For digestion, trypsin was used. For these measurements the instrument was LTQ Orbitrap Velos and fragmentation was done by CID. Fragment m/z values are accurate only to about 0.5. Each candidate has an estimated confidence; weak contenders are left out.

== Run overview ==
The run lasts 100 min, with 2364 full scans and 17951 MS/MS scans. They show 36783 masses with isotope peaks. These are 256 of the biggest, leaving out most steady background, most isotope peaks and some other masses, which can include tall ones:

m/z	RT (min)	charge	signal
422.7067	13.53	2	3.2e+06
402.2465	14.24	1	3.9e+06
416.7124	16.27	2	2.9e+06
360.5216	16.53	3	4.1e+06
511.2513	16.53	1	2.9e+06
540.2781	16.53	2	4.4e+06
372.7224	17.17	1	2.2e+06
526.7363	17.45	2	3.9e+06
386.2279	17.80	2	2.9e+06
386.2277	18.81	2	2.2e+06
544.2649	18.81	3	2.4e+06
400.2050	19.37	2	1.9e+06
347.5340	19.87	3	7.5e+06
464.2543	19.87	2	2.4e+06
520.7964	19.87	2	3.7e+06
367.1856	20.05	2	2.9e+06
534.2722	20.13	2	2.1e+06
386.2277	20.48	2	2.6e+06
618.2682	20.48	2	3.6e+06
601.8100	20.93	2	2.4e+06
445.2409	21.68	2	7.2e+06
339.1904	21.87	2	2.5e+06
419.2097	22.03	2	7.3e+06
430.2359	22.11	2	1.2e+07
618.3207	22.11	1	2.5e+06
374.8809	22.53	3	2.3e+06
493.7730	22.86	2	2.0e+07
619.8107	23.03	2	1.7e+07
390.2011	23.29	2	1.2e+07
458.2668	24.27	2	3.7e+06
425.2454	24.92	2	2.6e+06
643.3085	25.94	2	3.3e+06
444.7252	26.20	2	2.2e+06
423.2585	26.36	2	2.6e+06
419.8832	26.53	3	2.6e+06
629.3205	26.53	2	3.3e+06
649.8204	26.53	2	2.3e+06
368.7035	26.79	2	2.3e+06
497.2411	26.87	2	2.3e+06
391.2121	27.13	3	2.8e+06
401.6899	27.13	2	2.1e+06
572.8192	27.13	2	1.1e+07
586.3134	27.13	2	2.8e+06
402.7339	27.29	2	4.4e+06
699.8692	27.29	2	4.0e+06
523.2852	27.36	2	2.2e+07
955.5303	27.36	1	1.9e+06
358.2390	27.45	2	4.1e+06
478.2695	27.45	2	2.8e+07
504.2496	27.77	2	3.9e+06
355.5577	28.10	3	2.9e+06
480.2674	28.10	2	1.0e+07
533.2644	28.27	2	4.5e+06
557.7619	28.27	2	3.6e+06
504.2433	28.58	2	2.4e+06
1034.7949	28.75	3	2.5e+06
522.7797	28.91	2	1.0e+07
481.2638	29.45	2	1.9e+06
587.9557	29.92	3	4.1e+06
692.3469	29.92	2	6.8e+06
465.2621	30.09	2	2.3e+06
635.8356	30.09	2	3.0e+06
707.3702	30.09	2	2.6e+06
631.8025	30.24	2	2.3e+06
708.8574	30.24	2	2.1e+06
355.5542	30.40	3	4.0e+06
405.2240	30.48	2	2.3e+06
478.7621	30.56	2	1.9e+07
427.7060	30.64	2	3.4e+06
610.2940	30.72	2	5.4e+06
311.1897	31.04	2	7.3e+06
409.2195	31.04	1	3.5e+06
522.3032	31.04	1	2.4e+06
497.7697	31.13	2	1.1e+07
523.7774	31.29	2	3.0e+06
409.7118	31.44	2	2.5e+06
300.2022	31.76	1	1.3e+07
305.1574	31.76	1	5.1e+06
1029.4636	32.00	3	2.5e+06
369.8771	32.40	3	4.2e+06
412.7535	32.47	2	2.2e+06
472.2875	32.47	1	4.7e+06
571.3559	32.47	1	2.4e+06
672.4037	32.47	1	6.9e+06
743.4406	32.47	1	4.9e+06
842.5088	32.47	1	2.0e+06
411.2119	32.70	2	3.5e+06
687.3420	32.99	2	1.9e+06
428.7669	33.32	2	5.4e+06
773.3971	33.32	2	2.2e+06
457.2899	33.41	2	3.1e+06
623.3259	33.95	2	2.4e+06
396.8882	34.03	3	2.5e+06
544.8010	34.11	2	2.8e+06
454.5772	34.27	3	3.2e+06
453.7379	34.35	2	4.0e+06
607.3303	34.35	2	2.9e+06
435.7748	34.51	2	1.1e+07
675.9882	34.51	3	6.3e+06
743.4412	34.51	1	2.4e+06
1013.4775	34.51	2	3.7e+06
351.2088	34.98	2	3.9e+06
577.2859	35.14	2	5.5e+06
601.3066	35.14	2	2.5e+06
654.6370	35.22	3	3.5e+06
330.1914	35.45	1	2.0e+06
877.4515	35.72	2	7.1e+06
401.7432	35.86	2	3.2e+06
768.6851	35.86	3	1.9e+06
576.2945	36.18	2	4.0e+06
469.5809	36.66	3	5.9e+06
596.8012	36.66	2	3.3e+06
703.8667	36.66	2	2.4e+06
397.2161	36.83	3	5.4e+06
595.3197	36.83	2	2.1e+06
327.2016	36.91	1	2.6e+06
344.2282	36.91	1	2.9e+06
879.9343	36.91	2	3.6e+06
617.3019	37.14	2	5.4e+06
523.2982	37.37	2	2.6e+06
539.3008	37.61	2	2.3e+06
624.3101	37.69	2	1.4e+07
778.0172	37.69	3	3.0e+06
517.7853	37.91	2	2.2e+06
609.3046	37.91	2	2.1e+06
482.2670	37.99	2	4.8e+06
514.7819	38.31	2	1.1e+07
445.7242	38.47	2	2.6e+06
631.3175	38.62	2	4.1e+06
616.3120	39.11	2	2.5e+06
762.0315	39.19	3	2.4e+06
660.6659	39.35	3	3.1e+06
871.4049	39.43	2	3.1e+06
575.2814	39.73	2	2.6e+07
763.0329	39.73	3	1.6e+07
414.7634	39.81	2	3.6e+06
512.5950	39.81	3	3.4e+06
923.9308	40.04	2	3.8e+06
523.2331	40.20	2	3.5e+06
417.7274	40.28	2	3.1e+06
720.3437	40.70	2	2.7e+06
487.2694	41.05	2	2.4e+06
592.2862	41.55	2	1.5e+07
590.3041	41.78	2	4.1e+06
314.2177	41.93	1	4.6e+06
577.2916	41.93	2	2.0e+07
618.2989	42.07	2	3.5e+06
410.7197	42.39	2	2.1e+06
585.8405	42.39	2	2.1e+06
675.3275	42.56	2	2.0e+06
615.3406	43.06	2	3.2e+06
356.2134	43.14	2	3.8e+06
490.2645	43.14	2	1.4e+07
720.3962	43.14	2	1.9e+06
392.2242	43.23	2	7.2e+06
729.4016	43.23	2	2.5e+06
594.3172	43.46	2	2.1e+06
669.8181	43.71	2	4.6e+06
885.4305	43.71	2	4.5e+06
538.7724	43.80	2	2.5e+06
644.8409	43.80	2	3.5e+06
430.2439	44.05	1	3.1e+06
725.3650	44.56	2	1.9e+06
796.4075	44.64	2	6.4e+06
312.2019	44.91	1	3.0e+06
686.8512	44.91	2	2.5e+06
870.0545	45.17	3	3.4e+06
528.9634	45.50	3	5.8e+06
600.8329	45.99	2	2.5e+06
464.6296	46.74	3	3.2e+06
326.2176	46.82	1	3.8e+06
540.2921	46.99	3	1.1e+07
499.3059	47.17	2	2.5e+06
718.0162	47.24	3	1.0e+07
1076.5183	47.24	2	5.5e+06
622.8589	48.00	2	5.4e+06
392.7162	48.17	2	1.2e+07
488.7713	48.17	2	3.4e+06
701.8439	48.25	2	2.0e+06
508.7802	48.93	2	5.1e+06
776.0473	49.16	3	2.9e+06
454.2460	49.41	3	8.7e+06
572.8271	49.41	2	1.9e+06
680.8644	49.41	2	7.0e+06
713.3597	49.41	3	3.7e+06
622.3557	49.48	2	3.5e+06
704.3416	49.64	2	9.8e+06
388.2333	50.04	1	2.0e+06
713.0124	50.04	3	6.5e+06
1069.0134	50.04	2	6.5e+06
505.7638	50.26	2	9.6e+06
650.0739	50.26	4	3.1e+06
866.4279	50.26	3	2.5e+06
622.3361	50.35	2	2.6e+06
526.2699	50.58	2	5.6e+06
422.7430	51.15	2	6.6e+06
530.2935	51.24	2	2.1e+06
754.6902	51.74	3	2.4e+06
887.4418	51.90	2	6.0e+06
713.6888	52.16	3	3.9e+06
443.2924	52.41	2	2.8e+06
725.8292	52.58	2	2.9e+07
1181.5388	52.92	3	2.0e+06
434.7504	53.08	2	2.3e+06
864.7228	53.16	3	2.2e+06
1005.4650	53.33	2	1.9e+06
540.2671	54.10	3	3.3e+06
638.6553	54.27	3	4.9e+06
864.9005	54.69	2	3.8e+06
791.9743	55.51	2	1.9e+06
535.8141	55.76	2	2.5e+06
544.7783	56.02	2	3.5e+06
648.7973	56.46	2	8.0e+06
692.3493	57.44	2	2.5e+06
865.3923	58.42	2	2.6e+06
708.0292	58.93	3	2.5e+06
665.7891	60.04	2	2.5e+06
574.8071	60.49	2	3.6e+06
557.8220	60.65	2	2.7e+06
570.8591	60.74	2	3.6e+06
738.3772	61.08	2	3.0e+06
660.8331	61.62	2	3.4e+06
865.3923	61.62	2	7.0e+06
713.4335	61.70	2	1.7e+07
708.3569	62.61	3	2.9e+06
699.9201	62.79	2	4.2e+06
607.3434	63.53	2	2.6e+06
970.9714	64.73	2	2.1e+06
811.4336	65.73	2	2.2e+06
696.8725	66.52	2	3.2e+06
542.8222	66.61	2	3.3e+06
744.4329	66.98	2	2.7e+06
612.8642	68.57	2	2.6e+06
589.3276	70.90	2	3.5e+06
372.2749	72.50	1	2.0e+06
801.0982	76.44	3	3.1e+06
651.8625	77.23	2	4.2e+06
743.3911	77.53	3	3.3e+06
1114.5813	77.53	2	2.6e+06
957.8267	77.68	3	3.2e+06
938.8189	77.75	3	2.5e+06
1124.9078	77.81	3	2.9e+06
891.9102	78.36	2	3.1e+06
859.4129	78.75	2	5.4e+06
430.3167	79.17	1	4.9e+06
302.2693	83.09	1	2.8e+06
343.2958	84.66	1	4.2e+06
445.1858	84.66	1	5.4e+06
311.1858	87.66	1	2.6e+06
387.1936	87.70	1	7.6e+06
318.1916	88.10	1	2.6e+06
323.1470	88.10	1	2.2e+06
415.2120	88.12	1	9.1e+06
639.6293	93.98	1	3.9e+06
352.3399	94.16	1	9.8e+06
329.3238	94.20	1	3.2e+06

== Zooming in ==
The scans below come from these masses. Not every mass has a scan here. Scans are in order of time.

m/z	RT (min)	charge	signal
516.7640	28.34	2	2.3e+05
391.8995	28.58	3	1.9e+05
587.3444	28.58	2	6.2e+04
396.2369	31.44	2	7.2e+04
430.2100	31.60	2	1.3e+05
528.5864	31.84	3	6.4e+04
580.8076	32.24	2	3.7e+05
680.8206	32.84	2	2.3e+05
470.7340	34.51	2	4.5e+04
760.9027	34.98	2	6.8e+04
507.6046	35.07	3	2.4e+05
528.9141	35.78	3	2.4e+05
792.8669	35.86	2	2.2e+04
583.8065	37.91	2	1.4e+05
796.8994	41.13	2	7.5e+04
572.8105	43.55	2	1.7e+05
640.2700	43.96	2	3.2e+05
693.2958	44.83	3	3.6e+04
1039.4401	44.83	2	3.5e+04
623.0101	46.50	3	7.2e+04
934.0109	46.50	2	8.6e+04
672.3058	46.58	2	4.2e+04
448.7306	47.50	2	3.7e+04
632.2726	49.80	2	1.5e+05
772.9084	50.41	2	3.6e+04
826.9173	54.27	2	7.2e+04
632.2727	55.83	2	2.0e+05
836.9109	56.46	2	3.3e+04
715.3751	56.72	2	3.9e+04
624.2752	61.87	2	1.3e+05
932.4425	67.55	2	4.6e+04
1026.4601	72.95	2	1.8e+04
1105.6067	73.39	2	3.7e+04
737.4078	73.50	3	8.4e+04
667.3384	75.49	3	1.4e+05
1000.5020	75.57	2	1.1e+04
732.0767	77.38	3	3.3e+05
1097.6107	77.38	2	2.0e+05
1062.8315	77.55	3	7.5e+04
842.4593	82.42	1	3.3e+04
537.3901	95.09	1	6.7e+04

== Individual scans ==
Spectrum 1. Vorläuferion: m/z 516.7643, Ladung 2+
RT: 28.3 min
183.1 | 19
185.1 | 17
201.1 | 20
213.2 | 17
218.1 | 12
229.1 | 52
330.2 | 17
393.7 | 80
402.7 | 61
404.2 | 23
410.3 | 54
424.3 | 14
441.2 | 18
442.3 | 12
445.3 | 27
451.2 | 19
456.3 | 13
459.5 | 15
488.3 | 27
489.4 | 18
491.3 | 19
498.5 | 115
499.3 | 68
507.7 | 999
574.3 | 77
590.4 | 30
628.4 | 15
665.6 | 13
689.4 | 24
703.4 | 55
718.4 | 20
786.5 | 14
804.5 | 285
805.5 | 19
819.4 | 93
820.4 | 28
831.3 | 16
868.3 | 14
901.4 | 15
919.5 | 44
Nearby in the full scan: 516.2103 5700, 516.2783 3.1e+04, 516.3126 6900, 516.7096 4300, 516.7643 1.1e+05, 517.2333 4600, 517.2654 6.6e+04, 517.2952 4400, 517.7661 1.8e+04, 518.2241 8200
Rank 1: LDTEENLAK
ID confidence: very high, 99%
Peak assignments:
507.7 → p-H2O++
804.5 → y7
393.7 → y7-H2O++
574.3 → y5
402.7 → y7++
703.4 → y6
229.1 → b2
919.5 → y8
445.3 → y4
805.5 → y7 M+1

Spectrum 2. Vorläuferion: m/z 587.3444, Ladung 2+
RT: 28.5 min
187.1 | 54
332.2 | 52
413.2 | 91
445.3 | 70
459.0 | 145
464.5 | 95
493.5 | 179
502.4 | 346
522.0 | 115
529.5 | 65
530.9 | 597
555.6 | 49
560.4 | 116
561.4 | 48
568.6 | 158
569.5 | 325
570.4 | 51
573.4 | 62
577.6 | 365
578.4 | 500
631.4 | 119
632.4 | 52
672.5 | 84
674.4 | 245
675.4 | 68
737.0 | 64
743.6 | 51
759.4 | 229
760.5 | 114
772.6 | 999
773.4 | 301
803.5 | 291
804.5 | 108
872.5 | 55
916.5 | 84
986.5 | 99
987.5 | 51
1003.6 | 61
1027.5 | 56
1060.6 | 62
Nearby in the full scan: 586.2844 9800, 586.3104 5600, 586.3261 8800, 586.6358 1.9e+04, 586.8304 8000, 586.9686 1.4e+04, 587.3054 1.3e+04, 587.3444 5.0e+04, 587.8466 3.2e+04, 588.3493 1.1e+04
Rank 1: IGSLETQLGKK
ID confidence: very high, 99%
Peak assignments:
530.9 → y10++
578.4 → p-H2O++
502.4 → y9++
803.5 → y7
674.4 → y6
493.5 → y9-H2O++
459.0 → y8++
522.0 → y10-H2O++
804.5 → y7 M+1
986.5 → y9-NH3
916.5 → y8
445.3 → y4
675.4 → y6 M+1
573.4 → y5
1060.6 → y10
1003.6 → y9
1027.5 → b10
332.2 → y3
987.5 → y9-NH3 M+1

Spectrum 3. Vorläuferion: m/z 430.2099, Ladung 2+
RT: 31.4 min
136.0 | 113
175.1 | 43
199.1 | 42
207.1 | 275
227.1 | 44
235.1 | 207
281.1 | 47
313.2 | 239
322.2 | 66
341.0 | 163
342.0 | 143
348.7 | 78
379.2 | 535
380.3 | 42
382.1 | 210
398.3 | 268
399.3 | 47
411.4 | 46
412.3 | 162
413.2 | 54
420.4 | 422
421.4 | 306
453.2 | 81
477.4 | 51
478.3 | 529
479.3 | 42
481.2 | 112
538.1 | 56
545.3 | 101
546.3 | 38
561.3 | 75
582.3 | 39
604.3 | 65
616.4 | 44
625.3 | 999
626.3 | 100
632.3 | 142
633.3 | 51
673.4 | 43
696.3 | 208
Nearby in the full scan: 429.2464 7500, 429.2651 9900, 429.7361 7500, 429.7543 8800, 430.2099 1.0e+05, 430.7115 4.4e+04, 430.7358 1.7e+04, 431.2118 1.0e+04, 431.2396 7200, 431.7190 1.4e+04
Rank 1: YAM(+15.99)VGFR
ID confidence: very high, 99%
Peak assignments:
625.3 → y5
379.2 → y3
478.3 → y4
207.1 → a2
313.2 → y5++
382.1 → b3
696.3 → y6
235.1 → b2
481.2 → b4
626.3 → y5 M+1
453.2 → a4
348.7 → y6++
322.2 → y2
538.1 → b5
175.1 → y1
479.3 → y4 M+1
380.3 → y3 M+1

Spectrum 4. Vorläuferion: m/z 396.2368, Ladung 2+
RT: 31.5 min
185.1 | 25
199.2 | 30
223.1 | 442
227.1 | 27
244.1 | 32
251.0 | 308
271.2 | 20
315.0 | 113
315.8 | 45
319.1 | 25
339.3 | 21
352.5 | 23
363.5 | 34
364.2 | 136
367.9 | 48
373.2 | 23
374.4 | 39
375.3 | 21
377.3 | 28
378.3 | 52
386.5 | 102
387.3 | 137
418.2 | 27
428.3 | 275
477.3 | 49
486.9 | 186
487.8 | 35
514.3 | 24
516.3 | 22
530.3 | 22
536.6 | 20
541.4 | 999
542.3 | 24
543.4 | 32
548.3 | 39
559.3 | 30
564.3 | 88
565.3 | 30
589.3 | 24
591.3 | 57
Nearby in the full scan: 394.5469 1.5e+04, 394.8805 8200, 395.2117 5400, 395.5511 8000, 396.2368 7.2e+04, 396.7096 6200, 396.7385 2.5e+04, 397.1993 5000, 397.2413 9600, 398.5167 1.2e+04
Rank 1: SYIIAPK
ID confidence: very high, 99%
Peak assignments:
541.4 → y5
223.1 → a2
251.0 → b2
428.3 → y4
387.3 → p-H2O++
364.2 → b3
315.0 → y3
477.3 → b4
548.3 → b5
244.1 → y2
227.1 → y2-NH3
542.3 → y5 M+1
530.3 → b5-H2O

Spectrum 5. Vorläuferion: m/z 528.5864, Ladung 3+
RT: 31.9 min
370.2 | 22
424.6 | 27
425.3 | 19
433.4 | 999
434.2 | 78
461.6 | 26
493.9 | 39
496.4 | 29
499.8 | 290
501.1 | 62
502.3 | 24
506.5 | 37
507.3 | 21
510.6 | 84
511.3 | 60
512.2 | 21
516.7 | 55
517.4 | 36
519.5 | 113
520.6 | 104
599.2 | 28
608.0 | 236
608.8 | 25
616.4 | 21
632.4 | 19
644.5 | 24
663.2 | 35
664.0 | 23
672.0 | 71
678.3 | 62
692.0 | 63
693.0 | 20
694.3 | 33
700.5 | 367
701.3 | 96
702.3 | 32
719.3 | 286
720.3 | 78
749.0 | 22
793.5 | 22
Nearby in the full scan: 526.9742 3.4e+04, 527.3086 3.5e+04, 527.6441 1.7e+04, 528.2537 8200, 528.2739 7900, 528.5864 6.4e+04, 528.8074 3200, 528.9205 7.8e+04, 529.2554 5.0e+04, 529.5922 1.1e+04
Rank 1: SPGQFSDYRVENGK
ID confidence: very high, 99%
Peak assignments:
433.4 → y7++
700.5 → y12++
499.8 → y13+++
719.3 → b7 or b13++
608.0 → y10++
519.5 → b9++
672.0 → y11++
517.4 → b5
749.0 → y13++
370.2 → b4

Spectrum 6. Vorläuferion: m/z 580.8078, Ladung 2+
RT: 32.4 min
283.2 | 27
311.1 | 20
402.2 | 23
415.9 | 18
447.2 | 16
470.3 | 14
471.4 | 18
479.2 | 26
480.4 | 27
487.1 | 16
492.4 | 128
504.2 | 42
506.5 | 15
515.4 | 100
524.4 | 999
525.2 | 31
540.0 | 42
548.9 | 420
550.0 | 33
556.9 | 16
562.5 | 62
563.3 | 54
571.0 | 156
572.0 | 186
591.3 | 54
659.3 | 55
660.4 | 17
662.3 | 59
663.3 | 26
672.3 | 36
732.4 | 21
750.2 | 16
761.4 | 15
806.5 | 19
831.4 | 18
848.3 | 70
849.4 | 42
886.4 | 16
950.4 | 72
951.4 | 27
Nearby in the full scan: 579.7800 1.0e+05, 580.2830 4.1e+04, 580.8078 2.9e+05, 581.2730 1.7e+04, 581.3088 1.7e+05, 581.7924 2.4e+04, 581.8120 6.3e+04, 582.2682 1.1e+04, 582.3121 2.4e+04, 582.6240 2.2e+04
Rank 1: IPGSM(+15.99)GSIINR
ID confidence: very high, 99%
Peak assignments:
524.4 → y10++
572.0 → p-H2O++
515.4 → y4
950.4 → y9
659.3 → y6
951.4 → y9 M+1
402.2 → y3
660.4 → y6 M+1

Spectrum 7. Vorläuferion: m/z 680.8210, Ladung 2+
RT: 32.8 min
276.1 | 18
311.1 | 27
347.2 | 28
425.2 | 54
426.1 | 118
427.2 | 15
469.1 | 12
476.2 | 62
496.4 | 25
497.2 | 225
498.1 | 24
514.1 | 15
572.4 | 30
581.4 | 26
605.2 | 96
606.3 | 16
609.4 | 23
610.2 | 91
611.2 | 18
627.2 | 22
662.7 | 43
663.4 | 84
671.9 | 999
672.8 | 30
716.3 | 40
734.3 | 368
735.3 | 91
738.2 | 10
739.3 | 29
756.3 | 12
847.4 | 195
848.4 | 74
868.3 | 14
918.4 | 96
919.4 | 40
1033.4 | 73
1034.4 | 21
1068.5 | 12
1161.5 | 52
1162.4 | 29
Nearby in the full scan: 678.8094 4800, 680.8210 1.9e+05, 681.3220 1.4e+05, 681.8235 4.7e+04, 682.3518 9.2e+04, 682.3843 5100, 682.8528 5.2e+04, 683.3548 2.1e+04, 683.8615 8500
Rank 1: QAQDAIEEEATR
ID confidence: very high, 99%
Peak assignments:
671.9 → p-H2O++
734.3 → y6
497.2 → b5-NH3
847.4 → y7
426.1 → b4-NH3
918.4 → y8
605.2 → y5
735.3 → y6 M+1
610.2 → b6-NH3
848.4 → y7 M+1
1033.4 → y9
476.2 → y4
425.2 → b4-H2O
1161.5 → y10
919.4 → y8 M+1
716.3 → y6-H2O
572.4 → y10-H2O++
1162.4 → y10 M+1
739.3 → b7-NH3
347.2 → y3
311.1 → b3-NH3
581.4 → y10++
498.1 → b5-NH3 M+1
627.2 → b6
1034.4 → y9 M+1
611.2 → b6-NH3 M+1
276.1 → y2
606.3 → y5 M+1
427.2 → b4-NH3 M+1
514.1 → b5
868.3 → b8-NH3
756.3 → b7

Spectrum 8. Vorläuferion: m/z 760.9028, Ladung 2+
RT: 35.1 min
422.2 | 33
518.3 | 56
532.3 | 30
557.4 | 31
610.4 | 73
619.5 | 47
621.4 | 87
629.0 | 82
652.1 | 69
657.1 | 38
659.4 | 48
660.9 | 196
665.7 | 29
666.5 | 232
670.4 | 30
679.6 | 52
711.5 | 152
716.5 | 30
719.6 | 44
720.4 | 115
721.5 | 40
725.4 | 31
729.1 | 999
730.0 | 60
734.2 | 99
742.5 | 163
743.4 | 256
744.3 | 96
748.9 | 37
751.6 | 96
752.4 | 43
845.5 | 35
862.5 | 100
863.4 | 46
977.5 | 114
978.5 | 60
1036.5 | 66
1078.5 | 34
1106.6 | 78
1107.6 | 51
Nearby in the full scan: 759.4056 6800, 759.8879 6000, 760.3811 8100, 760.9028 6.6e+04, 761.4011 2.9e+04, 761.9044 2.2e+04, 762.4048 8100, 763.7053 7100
Rank 1: VTTLEDQLAQM(+15.99)KK
ID confidence: very high, 99%
Peak assignments:
660.9 → y11++
711.5 → y12++
977.5 → y8
862.5 → y7
621.4 → y5
1106.6 → y9
610.4 → y10++
978.5 → y8 M+1
1107.6 → y9 M+1
659.4 → b6
863.4 → y7 M+1
845.5 → y7-NH3
422.2 → y3
532.3 → y4-H2O

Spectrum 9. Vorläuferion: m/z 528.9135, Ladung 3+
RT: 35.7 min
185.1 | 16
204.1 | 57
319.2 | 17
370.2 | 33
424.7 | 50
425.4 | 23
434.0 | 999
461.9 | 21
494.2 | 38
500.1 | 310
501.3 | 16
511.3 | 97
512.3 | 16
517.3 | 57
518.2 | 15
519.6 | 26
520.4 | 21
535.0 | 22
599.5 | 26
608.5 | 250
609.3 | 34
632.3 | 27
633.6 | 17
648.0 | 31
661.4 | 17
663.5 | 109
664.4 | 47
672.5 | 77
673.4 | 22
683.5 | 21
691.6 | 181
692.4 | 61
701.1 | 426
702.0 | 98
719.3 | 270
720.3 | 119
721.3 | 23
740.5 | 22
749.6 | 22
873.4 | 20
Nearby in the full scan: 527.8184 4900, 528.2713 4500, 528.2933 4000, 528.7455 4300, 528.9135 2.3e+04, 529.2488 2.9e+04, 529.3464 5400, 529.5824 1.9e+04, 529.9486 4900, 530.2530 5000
Against scan 5, the neutral mass is about 0.98 Da heavier. The peaks in common include that scan's b4, b5 and y13+++.
Rank 1: SPGQFSDYRVEN(+0.98)GK
ID confidence: very high, 99%
Peak assignments:
434.0 → y7++
701.1 → y12++
500.1 → y13+++
719.3 → b7
608.5 → y10++
691.6 → b12++
720.3 → b7 M+1
663.5 → y11-H2O++
672.5 → y11++
517.3 → b5
204.1 → y2
370.2 → b4
749.6 → y13++
535.0 → y9++
185.1 → b2
518.2 → b5 M+1

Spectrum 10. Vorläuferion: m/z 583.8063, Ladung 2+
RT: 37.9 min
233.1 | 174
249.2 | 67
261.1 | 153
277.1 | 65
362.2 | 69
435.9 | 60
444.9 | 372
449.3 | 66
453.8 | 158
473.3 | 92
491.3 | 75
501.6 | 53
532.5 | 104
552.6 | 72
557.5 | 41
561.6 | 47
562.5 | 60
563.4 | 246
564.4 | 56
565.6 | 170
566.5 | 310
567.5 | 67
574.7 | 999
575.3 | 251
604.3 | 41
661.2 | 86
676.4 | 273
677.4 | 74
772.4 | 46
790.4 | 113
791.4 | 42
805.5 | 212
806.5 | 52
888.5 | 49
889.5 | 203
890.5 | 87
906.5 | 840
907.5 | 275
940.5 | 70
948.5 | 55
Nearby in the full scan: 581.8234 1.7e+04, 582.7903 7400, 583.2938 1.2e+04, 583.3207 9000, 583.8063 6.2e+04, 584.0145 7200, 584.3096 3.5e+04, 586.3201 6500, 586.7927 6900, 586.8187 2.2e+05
Rank 1: FLTEINSNTK
ID confidence: very high, 99%
Peak assignments:
574.7 → p-H2O++
906.5 → y8
444.9 → y8-H2O++
907.5 → y8 M+1
676.4 → y6
563.4 → y5
805.5 → y7 or b7
889.5 → y8-NH3
233.1 → a2
453.8 → y8++
261.1 → b2
473.3 → b4-H2O
890.5 → y8-NH3 M+1
491.3 → b4
677.4 → y6 M+1
449.3 → y4
564.4 → y5 M+1
888.5 → y8-H2O
604.3 → b5

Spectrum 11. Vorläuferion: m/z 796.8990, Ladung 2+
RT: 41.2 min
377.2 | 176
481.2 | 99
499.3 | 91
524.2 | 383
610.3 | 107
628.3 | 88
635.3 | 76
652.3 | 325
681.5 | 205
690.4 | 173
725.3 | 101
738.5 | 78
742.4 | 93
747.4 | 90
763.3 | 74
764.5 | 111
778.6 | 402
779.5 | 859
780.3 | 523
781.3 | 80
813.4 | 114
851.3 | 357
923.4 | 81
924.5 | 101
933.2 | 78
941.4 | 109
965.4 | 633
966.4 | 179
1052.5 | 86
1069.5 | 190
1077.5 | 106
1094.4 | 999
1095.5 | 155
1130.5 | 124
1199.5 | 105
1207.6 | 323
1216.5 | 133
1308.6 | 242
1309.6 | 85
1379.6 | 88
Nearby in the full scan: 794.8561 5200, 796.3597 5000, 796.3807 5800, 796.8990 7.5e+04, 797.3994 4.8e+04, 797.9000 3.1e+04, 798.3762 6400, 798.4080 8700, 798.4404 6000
Rank 1: VNATLENAQQFTEK
ID confidence: very high, 99%
Peak assignments:
1094.4 → y9
965.4 → y8
524.2 → y4
851.3 → y7
652.3 → y5
1207.6 → y10
1308.6 → y11
681.5 → y12-H2O++
1069.5 → b10
966.4 → y8 M+1
377.2 → y3
690.4 → y12++
1095.5 → y9 M+1
1216.5 → b11
813.4 → b8
941.4 → b9
610.3 → b6-H2O
1077.5 → y9-NH3
1199.5 → b11-NH3
725.3 → b7-NH3
924.5 → b9-NH3
481.2 → b5-H2O
742.4 → b7
499.3 → b5
747.4 → y13++
1379.6 → y12
628.3 → b6
1052.5 → b10-NH3
1309.6 → y11 M+1
923.4 → b9-H2O
738.5 → y13-H2O++
635.3 → y5-NH3
763.3 → y6-NH3

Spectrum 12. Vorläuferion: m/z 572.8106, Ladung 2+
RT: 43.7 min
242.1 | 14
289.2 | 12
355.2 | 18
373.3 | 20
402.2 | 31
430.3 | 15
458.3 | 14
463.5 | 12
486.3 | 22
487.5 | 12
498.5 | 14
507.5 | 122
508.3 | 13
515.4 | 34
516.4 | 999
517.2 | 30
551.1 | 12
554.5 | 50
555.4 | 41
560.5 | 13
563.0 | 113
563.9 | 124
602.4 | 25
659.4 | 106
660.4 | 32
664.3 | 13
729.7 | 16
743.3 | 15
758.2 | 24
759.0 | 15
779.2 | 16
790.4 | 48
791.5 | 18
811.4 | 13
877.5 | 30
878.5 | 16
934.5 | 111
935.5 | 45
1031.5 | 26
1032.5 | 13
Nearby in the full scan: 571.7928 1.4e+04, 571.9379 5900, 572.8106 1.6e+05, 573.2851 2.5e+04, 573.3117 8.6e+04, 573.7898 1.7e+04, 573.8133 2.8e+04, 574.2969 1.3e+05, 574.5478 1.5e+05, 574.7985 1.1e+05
Compared with scan 6, this peptide measures about 15.99 Da lighter. Recurring here: that scan's y3, y4 and y6. Moved by the same mass, divided by the ion's charge: that scan's y9 to 934.5, y10++ to 516.4.
Rank 1: IPGSMGSIINR
ID confidence: very high, 99%
Peak assignments:
516.4 → y10++
563.9 → p-H2O++
507.5 → y10-H2O++
934.5 → y9
659.4 → y6
790.4 → y7
935.5 → y9 M+1
515.4 → y4
660.4 → y6 M+1
402.2 → y3
877.5 → y8
1031.5 → y10
602.4 → y5
486.3 → b5
791.5 → y7 M+1
878.5 → y8 M+1
1032.5 → y10 M+1
289.2 → y2

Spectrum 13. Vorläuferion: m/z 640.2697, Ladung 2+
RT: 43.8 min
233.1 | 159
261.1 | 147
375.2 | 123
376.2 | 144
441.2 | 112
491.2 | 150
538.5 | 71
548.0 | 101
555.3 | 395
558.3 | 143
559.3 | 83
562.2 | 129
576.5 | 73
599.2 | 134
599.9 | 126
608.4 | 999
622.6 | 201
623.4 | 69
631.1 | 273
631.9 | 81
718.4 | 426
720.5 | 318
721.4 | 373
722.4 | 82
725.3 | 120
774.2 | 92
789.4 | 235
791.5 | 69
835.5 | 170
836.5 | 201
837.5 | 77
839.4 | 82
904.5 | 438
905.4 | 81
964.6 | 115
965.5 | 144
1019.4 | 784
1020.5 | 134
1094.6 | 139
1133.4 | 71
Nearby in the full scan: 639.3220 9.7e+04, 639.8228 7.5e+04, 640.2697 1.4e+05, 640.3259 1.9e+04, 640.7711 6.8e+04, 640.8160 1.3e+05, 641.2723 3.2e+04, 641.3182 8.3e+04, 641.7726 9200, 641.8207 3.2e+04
Rank 1: M(+15.99)LDDAYNFM(+15.99)K
ID confidence: very high, 99%
Peak assignments:
1019.4 → y8
904.5 → y7
718.4 → y5
555.3 → y4
789.4 → y6
233.1 → a2
491.2 → b4
261.1 → b2
376.2 → b3
1020.5 → y8 M+1
562.2 → b5
725.3 → b6
441.2 → y3
839.4 → b7
905.4 → y7 M+1
1133.4 → b9

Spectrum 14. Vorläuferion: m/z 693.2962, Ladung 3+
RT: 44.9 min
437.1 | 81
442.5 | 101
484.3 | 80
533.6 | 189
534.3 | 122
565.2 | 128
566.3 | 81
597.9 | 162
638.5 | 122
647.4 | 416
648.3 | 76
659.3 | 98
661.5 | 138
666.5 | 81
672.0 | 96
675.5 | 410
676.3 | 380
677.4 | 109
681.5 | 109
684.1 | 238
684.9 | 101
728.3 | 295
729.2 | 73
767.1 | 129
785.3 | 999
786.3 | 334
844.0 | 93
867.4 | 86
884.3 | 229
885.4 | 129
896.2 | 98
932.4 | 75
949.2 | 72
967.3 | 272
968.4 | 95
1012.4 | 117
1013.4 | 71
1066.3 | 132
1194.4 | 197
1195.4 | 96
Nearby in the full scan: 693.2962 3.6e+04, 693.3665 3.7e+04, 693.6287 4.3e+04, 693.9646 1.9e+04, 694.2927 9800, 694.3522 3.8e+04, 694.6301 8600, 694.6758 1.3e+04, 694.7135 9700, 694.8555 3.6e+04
Rank 1: TNESDGYEAVQVGYQDM(+15.99)R
ID confidence: very high, 99%
Peak assignments:
785.3 → y6
647.4 → b12++
675.5 → b13++
786.3 → y6 M+1
728.3 → y5
967.3 → b9
884.3 → y7
1194.4 → b11
533.6 → b10++
597.9 → b11++
1066.3 → b10
885.4 → y7 M+1
565.2 → y4
1012.4 → y8
896.2 → b8
1195.4 → b11 M+1
968.4 → b9 M+1
867.4 → y15++
437.1 → y3
484.3 → b9++
729.2 → y5 M+1
949.2 → b9-H2O
1013.4 → y8 M+1

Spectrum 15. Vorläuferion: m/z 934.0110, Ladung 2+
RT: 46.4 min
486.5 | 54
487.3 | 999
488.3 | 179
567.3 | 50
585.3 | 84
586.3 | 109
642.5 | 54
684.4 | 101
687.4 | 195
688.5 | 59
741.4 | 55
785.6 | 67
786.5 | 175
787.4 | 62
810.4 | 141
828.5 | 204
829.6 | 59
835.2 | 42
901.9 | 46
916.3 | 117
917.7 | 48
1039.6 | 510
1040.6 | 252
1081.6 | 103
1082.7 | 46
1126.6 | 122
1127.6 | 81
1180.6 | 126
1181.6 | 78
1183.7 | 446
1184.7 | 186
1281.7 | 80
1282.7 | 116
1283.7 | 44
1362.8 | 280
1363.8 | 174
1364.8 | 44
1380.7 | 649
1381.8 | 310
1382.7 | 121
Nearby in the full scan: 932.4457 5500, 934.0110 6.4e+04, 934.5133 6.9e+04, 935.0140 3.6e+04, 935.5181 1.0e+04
Rank 1: VVVTGEVGSPGVVTVPNEK
ID confidence: very high, 99%
Peak assignments:
487.3 → y4
1380.7 → b15
1039.6 → y10
1183.7 → y12
1381.8 → b15 M+1
1362.8 → b15-H2O
1040.6 → y10 M+1
828.5 → b9
687.4 → y6
1184.7 → y12 M+1
488.3 → y4 M+1
786.5 → y7
1363.8 → b15-H2O M+1
810.4 → b9-H2O
1180.6 → b13
1126.6 → y11
1282.7 → y13
586.3 → y5
1081.6 → b12
684.4 → b7
585.3 → b6
1127.6 → y11 M+1
1281.7 → b14
1181.6 → b13 M+1
785.6 → y16++
787.4 → y7 M+1
829.6 → b9 M+1
688.5 → y6 M+1
741.4 → b8
567.3 → b6-H2O
1082.7 → b12 M+1
1283.7 → y13 M+1
835.2 → y17++

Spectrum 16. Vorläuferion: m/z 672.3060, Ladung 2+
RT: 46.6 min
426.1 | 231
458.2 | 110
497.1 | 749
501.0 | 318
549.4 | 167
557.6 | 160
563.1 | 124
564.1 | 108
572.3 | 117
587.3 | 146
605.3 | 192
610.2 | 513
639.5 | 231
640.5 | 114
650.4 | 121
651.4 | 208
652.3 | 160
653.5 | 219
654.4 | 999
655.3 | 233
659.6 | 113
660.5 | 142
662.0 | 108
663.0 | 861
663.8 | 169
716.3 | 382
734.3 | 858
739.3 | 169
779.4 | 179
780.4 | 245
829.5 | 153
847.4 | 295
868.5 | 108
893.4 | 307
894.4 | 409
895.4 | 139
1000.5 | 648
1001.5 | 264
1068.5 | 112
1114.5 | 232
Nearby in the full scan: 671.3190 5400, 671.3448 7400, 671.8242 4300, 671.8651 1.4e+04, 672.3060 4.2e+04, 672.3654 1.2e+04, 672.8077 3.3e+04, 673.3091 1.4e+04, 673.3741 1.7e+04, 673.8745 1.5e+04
Relative to scan 7, this peptide measures about 17.03 Da lighter. Recurring here: scan 7's y5, y6 and y7. Shifted by that mass: scan 7's b5 to 497.1, b6 to 610.2, b7 to 739.3.
Rank 1: (-17.03)-QAQDAIEEEATR
ID confidence: very high, 99%
Peak assignments:
663.0 → p-H2O++
734.3 → y6
497.1 → b5
610.2 → b6
847.4 → y7
426.1 → b4
605.3 → y5
739.3 → b7
1068.5 → b10
458.2 → y4-H2O

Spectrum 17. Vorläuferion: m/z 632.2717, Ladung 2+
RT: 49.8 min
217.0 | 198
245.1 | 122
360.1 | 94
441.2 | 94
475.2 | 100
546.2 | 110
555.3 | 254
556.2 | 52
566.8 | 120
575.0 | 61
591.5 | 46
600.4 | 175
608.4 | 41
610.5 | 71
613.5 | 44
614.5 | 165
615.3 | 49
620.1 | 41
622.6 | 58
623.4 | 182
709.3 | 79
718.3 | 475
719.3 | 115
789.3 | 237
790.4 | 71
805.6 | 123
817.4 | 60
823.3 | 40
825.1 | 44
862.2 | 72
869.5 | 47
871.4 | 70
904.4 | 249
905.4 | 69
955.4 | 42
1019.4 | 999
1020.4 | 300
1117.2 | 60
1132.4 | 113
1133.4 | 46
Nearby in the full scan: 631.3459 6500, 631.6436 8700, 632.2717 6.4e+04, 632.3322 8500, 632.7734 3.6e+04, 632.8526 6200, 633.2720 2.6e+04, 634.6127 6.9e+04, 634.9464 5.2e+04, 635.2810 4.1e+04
Compared with scan 13, the neutral mass is about 16.00 Da lighter. Shared peaks include scan 13's y3, y4, y5, y6, y7 and y8. Moved by the same mass: scan 13's b2 to 245.1, b3 to 360.1, b4 to 475.2, b5 to 546.2, b6 to 709.3.
Rank 1: MLDDAYNFM(+15.99)K
ID confidence: very high, 99%
Peak assignments:
1019.4 → y8
718.3 → y5
1020.4 → y8 M+1
555.3 → y4
904.4 → y7
789.3 → y6
217.0 → a2
623.4 → p-H2O++
245.1 → b2
566.8 → y9++
719.3 → y5 M+1
1132.4 → y9
546.2 → b5
475.2 → b4
360.1 → b3
441.2 → y3
709.3 → b6
790.4 → y6 M+1
905.4 → y7 M+1
556.2 → y4 M+1
1133.4 → y9 M+1
823.3 → b7

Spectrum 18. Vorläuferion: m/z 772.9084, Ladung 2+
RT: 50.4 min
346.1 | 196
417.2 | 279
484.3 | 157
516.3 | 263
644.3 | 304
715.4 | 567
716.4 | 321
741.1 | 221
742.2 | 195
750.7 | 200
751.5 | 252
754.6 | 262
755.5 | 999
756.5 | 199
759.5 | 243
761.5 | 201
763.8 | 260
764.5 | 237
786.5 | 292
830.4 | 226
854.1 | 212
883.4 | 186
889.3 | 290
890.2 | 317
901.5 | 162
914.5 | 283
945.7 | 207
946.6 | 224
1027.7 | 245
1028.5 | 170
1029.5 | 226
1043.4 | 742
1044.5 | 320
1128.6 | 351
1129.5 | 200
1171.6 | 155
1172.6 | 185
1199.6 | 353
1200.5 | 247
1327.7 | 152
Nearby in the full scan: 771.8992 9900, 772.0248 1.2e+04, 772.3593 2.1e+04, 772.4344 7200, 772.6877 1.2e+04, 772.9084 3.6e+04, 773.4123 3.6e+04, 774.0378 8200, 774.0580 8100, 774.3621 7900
Rank 1: GLMTVEQAAQVAQAK
ID confidence: very high, 99%
Peak assignments:
1043.4 → y10
715.4 → y7
1199.6 → b12
1128.6 → b11
716.4 → y7 M+1
1044.5 → y10 M+1
644.3 → y6
786.5 → y8
914.5 → y9
417.2 → y4
516.3 → y5
763.8 → p-H2O++
1200.5 → b12 M+1
759.5 → b7
1029.5 → b10
830.4 → b8
1129.5 → b11 M+1
346.1 → y3
883.4 → b9-H2O
901.5 → b9
484.3 → b5-H2O
1171.6 → a12
1327.7 → b13

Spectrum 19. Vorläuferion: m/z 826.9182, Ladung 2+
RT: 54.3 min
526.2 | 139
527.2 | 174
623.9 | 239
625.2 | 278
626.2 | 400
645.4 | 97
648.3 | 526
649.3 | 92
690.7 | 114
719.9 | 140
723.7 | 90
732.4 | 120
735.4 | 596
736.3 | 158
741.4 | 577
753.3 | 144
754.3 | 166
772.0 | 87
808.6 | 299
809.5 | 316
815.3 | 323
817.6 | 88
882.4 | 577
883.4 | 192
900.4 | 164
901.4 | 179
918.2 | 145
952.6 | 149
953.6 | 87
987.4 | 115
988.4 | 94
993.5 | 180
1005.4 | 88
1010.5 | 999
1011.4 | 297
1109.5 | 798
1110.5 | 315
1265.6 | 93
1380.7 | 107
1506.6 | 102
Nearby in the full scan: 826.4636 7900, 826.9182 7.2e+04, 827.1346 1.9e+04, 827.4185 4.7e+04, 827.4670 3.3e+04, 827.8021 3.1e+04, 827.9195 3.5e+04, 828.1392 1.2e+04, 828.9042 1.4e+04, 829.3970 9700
Rank 1: GNTN(+0.98)GVVQFSPQYIK
ID confidence: very high, 98%
Peak assignments:
1010.5 → y8
1109.5 → y9
735.4 → y6
882.4 → y7
741.4 → y13++
648.3 → y5
626.2 → b7-NH3
1110.5 → y9 M+1
1011.4 → y8 M+1
625.2 → b7-H2O
883.4 → y7 M+1
993.5 → y8-NH3
901.4 → b9-NH3
527.2 → b6-NH3
754.3 → b8-NH3
900.4 → b9-H2O
736.3 → y6 M+1
918.2 → b9
753.3 → b8-H2O
526.2 → b6-H2O
732.4 → y13-H2O++
987.4 → b10-H2O
690.7 → y12++
1380.7 → y12
1506.6 → b14
1265.6 → y11
649.3 → y5 M+1
1005.4 → b10

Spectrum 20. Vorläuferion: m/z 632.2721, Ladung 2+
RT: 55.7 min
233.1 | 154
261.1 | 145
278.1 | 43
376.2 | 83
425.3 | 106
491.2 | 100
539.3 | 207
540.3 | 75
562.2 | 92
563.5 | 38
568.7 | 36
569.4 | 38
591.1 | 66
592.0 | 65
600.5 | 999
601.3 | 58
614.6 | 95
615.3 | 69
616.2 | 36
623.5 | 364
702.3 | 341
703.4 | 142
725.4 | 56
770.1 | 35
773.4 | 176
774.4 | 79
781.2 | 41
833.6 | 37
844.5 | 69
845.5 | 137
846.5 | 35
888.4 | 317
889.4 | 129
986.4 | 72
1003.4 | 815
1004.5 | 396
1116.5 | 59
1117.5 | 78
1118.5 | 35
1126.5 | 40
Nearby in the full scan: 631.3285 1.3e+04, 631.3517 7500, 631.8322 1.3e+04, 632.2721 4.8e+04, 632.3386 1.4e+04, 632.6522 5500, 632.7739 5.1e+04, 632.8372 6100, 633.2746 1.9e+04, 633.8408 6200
Compared with scan 13, this peptide measures about 16.00 Da lighter. Recurring here: that scan's b2, b3, b4, b5 and b6. Shifted by that mass: that scan's b9 to 1117.5, y3 to 425.3, y4 to 539.3, y5 to 702.3, y6 to 773.4.
Rank 1: M(+15.99)LDDAYNFMK
ID confidence: very high, 99%
Peak assignments:
1003.4 → y8
1004.5 → y8 M+1
623.5 → p-H2O++
702.3 → y5
888.4 → y7
539.3 → y4
773.4 → y6
233.1 → a2
261.1 → b2
703.4 → y5 M+1
889.4 → y7 M+1
425.3 → y3
491.2 → b4
562.2 → b5
376.2 → b3
774.4 → y6 M+1
1117.5 → b9
540.3 → y4 M+1
1116.5 → y9
725.4 → b6
278.1 → y2
1118.5 → b9 M+1

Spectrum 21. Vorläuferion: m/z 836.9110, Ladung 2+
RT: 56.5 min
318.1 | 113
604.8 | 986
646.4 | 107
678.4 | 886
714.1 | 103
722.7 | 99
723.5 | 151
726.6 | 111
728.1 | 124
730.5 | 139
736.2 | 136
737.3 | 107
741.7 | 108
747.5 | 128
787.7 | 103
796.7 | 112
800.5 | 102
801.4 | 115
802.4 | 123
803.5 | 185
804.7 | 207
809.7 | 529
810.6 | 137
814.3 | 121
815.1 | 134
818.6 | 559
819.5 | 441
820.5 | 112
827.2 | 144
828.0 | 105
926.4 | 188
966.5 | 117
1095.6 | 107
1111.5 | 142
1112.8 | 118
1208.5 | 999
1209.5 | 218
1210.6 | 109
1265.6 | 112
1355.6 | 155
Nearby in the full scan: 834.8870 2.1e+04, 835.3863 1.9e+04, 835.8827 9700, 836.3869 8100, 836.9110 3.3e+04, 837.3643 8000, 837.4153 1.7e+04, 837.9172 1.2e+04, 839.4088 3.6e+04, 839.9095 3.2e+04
Rank 1: AFVFPGQGSQFVGM(+15.99)GK
ID confidence: very high, 98%
Peak assignments:
1208.5 → y12
604.8 → y12++
678.4 → y13++
1209.5 → y12 M+1
926.4 → y9
1355.6 → y13
1111.5 → y11
730.5 → b7-NH3
747.5 → b7
728.1 → y14++
801.4 → y15++
318.1 → b3
1265.6 → b12

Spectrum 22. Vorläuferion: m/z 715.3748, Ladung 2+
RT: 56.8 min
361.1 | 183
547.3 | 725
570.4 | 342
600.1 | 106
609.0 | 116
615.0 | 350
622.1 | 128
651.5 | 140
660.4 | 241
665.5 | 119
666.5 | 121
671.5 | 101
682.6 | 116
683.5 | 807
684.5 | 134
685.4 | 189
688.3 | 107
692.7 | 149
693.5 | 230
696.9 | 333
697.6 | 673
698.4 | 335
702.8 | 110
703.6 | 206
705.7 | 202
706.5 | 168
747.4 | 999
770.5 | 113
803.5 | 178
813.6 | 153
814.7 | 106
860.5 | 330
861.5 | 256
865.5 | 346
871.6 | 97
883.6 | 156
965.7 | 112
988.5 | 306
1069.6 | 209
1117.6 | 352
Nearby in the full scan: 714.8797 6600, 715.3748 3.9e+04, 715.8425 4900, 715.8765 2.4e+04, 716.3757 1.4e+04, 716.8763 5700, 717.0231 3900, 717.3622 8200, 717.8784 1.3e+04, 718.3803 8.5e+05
Rank 1: AAAVEQISIWGER
ID confidence: very high, 99%
Peak assignments:
747.4 → y6
683.5 → b7
547.3 → y4
1117.6 → y9
865.5 → b9-H2O
570.4 → b6
860.5 → y7
988.5 → y8
660.4 → y5
1069.6 → b10
361.1 → y3
883.6 → b9
684.5 → b7 M+1
609.0 → y10++
770.5 → b8

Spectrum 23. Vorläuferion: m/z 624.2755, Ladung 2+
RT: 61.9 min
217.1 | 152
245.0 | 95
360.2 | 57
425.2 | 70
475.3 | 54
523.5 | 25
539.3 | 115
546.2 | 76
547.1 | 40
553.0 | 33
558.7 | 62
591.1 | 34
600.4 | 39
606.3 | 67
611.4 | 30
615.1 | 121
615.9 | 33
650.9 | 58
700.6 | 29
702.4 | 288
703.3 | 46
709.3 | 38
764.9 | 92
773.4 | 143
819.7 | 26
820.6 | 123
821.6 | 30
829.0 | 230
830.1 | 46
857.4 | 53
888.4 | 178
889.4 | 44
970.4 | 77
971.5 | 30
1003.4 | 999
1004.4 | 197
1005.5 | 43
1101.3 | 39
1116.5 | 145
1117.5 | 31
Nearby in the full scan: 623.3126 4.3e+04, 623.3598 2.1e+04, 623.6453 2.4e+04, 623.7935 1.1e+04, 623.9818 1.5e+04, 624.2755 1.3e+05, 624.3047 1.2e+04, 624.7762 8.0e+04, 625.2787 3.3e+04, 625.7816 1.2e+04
Compared with scan 17, the neutral mass is about 15.99 Da lighter. Recurring here: that scan's b2, b3, b4, b5 and b6. Shifted by that mass: that scan's y3 to 425.2, y4 to 539.3, y5 to 702.4, y6 to 773.4, y7 to 888.4.
Rank 1: MLDDAYNFMK
ID confidence: very high, 99%
Peak assignments:
1003.4 → y8
702.4 → y5
1004.4 → y8 M+1
888.4 → y7
217.1 → a2
1116.5 → y9
773.4 → y6
615.1 → p-H2O++
539.3 → y4
245.0 → b2
970.4 → b8
546.2 → b5
425.2 → y3
360.2 → b3
475.3 → b4
703.3 → y5 M+1
889.4 → y7 M+1
709.3 → b6
1117.5 → y9 M+1
971.5 → b8 M+1

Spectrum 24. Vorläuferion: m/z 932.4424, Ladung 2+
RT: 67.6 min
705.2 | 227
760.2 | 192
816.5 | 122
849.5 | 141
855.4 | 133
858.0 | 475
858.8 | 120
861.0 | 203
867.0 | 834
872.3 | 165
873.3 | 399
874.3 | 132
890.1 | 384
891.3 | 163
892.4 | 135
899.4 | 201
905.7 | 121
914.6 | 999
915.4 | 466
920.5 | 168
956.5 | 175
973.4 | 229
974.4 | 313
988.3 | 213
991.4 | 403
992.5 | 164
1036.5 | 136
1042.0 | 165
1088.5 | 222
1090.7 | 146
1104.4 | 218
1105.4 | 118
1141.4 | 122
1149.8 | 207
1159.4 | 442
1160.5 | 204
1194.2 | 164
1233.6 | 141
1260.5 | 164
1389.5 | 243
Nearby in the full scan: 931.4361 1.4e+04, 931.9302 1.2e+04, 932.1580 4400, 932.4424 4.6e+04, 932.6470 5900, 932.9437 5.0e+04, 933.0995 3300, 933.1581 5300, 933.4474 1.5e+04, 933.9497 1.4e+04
Rank 1: TTGELEELTNATENQTL
ID confidence: very high, 99%
Peak assignments:
1159.4 → b11
991.4 → y9
873.3 → b8
890.1 → y8
974.4 → b9
1389.5 → b13
705.2 → y6
1088.5 → b10
1104.4 → y10
1160.5 → b11 M+1
760.2 → b7
872.3 → y8-H2O
992.5 → y9 M+1
1260.5 → b12
891.3 → y8 M+1
855.4 → b8-H2O
874.3 → b8 M+1
1141.4 → b11-H2O
1105.4 → y10 M+1

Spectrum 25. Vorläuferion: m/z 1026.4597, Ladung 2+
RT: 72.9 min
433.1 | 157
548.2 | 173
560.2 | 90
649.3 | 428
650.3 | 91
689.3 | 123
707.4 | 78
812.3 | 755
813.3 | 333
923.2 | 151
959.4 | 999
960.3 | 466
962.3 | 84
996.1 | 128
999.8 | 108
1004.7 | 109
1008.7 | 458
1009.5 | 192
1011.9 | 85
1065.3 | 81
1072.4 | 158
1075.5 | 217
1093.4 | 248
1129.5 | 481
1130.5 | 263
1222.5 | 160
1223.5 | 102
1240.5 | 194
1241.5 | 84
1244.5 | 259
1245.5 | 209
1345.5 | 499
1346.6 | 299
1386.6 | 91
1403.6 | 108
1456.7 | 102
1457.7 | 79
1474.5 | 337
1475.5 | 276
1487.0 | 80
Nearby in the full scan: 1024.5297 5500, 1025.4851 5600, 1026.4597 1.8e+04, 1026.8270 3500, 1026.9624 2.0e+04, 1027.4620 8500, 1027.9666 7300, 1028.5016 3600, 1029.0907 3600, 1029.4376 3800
Rank 1: FDTTLETDGLFYTDSNGR
ID confidence: very high, 99%
Peak assignments:
959.4 → y8
812.3 → y7
1345.5 → y12
1129.5 → y10
960.3 → y8 M+1
649.3 → y6
1474.5 → y13
813.3 → y7 M+1
1346.6 → y12 M+1
1475.5 → y13 M+1
1130.5 → y10 M+1
1244.5 → y11
1093.4 → b10
1075.5 → b10-H2O
1245.5 → y11 M+1
1240.5 → b11
548.2 → y5
1222.5 → b11-H2O
1072.4 → y9
433.1 → y4
923.2 → b8
689.3 → b6-H2O
1403.6 → b12
1223.5 → b11-H2O M+1
650.3 → y6 M+1
560.2 → b5-H2O
1241.5 → b11 M+1
962.3 → b9-H2O
707.4 → b6

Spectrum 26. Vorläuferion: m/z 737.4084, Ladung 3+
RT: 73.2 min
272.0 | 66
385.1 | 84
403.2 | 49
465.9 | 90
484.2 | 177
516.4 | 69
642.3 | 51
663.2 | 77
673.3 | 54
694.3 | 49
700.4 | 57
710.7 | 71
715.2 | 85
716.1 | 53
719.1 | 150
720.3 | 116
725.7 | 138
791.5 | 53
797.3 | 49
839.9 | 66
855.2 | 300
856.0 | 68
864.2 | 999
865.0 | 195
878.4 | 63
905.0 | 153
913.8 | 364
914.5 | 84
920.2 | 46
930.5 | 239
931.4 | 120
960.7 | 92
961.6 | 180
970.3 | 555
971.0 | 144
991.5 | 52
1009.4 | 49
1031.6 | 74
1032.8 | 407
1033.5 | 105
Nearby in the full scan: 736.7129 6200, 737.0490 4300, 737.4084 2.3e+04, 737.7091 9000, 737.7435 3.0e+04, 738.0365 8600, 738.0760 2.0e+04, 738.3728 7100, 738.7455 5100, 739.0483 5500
Rank 1: DGVLVPVTVVEATPNVVM(+15.99)QVK
ID confidence: high, 90%
Peak assignments:
864.2 → y16++
970.3 → y18++
1032.8 → b20++
913.8 → y17++
855.2 → y16-H2O++
930.5 → y8
484.2 → b5
719.1 → y6
931.4 → y8 M+1
465.9 → y8++
715.2 → y13++
385.1 → b4
1031.6 → y9
516.4 → y9++
272.0 → b3

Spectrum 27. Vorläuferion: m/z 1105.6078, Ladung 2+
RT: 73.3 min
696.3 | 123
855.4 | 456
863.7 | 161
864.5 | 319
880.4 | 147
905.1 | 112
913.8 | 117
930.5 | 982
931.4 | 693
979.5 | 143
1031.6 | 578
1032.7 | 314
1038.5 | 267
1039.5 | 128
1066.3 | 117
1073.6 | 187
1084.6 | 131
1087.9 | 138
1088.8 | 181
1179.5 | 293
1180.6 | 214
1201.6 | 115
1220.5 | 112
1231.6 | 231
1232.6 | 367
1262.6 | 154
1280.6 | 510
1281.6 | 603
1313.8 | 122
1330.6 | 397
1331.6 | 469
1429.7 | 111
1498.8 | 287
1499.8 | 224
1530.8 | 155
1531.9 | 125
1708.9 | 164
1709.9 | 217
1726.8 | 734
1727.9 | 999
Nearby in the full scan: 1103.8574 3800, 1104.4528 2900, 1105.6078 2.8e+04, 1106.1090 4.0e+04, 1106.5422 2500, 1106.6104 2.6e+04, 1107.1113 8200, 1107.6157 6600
Rank 1: DGVLVPVTVVEATPNVVM(+15.99)QVK
ID confidence: high, 90%
Peak assignments:
930.5 → y8
1726.8 → y16
931.4 → y8 M+1
1031.6 → y9
1280.6 → b13
1330.6 → y12
1032.7 → y9 M+1
1179.5 → b12
1231.6 → y11
1709.9 → y16-NH3
1180.6 → b12 M+1
1708.9 → y16-H2O
1530.8 → y14
1262.6 → b13-H2O
880.4 → b9
979.5 → b10
1531.9 → y14 M+1
1429.7 → y13

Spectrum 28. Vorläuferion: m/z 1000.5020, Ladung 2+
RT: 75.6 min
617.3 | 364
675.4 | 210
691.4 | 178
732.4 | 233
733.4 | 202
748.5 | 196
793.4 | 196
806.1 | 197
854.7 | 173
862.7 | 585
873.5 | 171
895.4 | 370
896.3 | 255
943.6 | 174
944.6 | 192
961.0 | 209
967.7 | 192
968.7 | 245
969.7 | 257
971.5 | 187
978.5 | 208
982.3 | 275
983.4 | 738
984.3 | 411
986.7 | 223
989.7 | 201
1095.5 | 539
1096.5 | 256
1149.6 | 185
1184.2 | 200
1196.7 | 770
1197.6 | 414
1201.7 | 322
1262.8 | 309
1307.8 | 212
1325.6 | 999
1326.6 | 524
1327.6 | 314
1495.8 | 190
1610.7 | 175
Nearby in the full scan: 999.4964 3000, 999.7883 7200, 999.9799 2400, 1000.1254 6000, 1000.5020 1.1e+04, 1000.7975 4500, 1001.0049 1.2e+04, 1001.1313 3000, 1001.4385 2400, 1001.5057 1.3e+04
Rank 1: IYLDGIETVTYDYLHGK
ID confidence: very high, 99%
Peak assignments:
1325.6 → y11
1196.7 → y10
862.7 → y15++
1095.5 → y9
1326.6 → y11 M+1
1197.6 → y10 M+1
895.4 → y7
617.3 → y5
1096.5 → y9 M+1
896.3 → y7 M+1
732.4 → y6
675.4 → b6
978.5 → y8-H2O
806.1 → y14++
748.5 → y13++
1495.8 → y13
1610.7 → y14

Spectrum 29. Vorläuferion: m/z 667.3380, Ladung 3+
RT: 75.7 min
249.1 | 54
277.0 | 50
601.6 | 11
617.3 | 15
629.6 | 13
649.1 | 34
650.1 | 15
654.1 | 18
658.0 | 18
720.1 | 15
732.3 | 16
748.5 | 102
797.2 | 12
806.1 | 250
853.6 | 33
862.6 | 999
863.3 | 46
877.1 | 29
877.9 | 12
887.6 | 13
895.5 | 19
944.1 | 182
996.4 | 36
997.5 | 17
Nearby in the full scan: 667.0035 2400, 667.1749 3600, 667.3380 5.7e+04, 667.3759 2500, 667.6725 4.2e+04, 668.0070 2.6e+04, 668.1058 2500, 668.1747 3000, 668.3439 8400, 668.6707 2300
Same neutral mass as scan 28, at another charge and at about the same time. Recurring here: that scan's y5, y6, y13++, y14++ and y15++.
Rank 1: IYLDGIETVTYDYLHGK
ID confidence: very high, 99%
Peak assignments:
862.6 → y15++
806.1 → y14++
944.1 → y16++
748.5 → y13++
249.1 → a2
277.0 → b2
996.4 → y8
853.6 → y15-H2O++
997.5 → y8 M+1
732.3 → y6
617.3 → y5

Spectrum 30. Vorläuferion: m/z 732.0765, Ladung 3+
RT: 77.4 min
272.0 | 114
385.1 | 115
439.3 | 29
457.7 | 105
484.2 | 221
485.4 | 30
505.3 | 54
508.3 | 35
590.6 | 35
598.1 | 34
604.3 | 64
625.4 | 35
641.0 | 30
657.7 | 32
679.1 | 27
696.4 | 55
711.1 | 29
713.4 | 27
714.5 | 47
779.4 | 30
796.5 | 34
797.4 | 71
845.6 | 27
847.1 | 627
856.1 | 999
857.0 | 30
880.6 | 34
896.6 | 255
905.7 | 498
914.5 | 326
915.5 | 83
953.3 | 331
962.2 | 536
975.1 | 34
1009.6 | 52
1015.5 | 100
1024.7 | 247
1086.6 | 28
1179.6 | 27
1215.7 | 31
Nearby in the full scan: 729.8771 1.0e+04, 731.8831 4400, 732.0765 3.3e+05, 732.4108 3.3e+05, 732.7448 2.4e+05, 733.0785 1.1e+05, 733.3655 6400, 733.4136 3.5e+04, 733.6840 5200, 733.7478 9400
Compared with scan 27, this peptide measures about 15.99 Da lighter. The peaks in common include that scan's b9 and b12. Moved by the same mass: that scan's y8 to 914.5, y9 to 1015.5, y11 to 1215.7.
Rank 1: DGVLVPVTVVEATPNVVMQVK
ID confidence: very high, 99%
Peak assignments:
856.1 → y16++
847.1 → y16-H2O++
962.2 → y18++
905.7 → y17++
953.3 → y18-H2O++
914.5 → y8
896.6 → y17-H2O++ or y8-H2O
1024.7 → b20++
484.2 → b5
385.1 → b4
272.0 → b3
457.7 → y8++
1015.5 → y9
915.5 → y8 M+1
604.3 → y5
505.3 → y4
508.3 → y9++
590.6 → b12++
975.1 → b19++
880.6 → b9
1215.7 → y11
485.4 → b5 M+1
641.0 → b13++
1086.6 → y10
1179.6 → b12
845.6 → b17++

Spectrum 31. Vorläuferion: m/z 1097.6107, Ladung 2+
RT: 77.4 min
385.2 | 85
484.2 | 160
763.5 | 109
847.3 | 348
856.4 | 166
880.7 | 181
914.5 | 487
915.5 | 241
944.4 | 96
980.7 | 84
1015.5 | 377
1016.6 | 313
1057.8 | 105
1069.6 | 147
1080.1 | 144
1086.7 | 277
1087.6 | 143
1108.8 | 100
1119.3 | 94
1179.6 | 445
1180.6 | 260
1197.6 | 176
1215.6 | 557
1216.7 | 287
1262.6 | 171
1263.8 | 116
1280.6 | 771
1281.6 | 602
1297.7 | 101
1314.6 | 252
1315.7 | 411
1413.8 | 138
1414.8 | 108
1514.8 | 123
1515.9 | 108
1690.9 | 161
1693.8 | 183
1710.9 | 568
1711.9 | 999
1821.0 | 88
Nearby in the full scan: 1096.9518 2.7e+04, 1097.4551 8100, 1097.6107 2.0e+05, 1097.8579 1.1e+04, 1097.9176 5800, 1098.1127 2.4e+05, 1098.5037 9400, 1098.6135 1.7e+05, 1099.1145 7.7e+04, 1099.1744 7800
Same neutral mass as scan 30, at another charge and at about the same time. Recurring here: that scan's b4, b5, b12, y8, y9, y10, y11 and y16++.
Rank 1: DGVLVPVTVVEATPNVVMQVK
ID confidence: very high, 99%
Peak assignments:
1280.6 → b13
1281.6 → b13 M+1
1710.9 → y16
1215.6 → y11
914.5 → y8
1179.6 → b12
1015.5 → y9
1216.7 → y11 M+1
1086.7 → y10
1180.6 → b12 M+1
1314.6 → y12
915.5 → y8 M+1
1693.8 → y16-NH3
1197.6 → y11-H2O
1262.6 → b13-H2O
856.4 → y16++
484.2 → b5
1069.6 → y10-NH3
1087.6 → y10 M+1
1413.8 → y13
1514.8 → y14
1263.8 → b13-H2O M+1
1414.8 → y13 M+1
1515.9 → y14 M+1
1297.7 → y12-NH3
1821.0 → b18
385.2 → b4

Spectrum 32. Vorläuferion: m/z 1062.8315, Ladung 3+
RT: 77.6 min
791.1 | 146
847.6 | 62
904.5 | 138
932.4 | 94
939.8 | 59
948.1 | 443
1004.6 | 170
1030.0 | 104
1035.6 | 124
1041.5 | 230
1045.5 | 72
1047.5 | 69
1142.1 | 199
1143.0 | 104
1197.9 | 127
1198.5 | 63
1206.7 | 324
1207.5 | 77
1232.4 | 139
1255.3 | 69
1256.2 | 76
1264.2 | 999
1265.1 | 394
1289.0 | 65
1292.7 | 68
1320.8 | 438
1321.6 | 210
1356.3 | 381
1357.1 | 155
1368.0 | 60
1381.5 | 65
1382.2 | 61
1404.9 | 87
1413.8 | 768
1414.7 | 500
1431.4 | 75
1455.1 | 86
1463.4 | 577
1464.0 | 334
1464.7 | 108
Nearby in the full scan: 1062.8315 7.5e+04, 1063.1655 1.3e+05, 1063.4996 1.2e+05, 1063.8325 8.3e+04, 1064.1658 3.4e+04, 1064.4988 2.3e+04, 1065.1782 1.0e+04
Rank 1: NM(+15.99)VDALDEM(+15.99)QISNIGTYVIDKINADDEK
ID confidence: high, 90%
Peak assignments:
1264.2 → y22++
1413.8 → y25++
1463.4 → y26++
948.1 → y17++
1320.8 → y23++
1356.3 → y24++
1206.7 → y21++
1142.1 → y20++
1004.6 → y18++
791.1 → y14++
1197.9 → y21-H2O++
932.4 → y8
1404.9 → y25-H2O++ or y12-H2O
1255.3 → y22-H2O++
1047.5 → y9
1292.7 → b11
847.6 → y15++

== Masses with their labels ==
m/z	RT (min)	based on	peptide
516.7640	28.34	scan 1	LDTEENLAK
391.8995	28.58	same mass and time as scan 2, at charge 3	IGSLETQLGKK
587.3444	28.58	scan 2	IGSLETQLGKK
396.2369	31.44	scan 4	SYIIAPK
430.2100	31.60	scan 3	YAM(+15.99)VGFR
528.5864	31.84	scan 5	SPGQFSDYRVENGK
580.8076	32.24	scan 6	IPGSM(+15.99)GSIINR
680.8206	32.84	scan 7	QAQDAIEEEATR
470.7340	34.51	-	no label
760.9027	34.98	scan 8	VTTLEDQLAQM(+15.99)KK
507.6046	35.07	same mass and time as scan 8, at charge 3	VTTLEDQLAQM(+15.99)KK
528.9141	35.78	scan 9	SPGQFSDYRVEN(+0.98)GK
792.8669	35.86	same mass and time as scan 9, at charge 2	SPGQFSDYRVEN(+0.98)GK
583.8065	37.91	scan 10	FLTEINSNTK
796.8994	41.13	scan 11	VNATLENAQQFTEK
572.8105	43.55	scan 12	IPGSMGSIINR
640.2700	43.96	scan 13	M(+15.99)LDDAYNFM(+15.99)K
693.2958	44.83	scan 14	TNESDGYEAVQVGYQDM(+15.99)R
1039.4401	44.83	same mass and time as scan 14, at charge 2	TNESDGYEAVQVGYQDM(+15.99)R
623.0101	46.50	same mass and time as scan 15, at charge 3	VVVTGEVGSPGVVTVPNEK
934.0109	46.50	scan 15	VVVTGEVGSPGVVTVPNEK
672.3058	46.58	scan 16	(-17.03)-QAQDAIEEEATR
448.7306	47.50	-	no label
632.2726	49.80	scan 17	MLDDAYNFM(+15.99)K
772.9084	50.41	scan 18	GLMTVEQAAQVAQAK
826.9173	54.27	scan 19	GNTN(+0.98)GVVQFSPQYIK
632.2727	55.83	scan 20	M(+15.99)LDDAYNFMK
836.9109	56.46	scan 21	AFVFPGQGSQFVGM(+15.99)GK
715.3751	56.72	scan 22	AAAVEQISIWGER
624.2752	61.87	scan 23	MLDDAYNFMK
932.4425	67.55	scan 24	TTGELEELTNATENQTL
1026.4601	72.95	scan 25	FDTTLETDGLFYTDSNGR
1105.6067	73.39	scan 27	DGVLVPVTVVEATPNVVM(+15.99)QVK
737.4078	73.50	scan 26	DGVLVPVTVVEATPNVVM(+15.99)QVK
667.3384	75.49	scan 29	IYLDGIETVTYDYLHGK
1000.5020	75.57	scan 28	IYLDGIETVTYDYLHGK
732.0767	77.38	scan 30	DGVLVPVTVVEATPNVVMQVK
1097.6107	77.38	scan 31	DGVLVPVTVVEATPNVVMQVK
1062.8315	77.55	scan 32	NM(+15.99)VDALDEM(+15.99)QISNIGTYVIDKINADDEK
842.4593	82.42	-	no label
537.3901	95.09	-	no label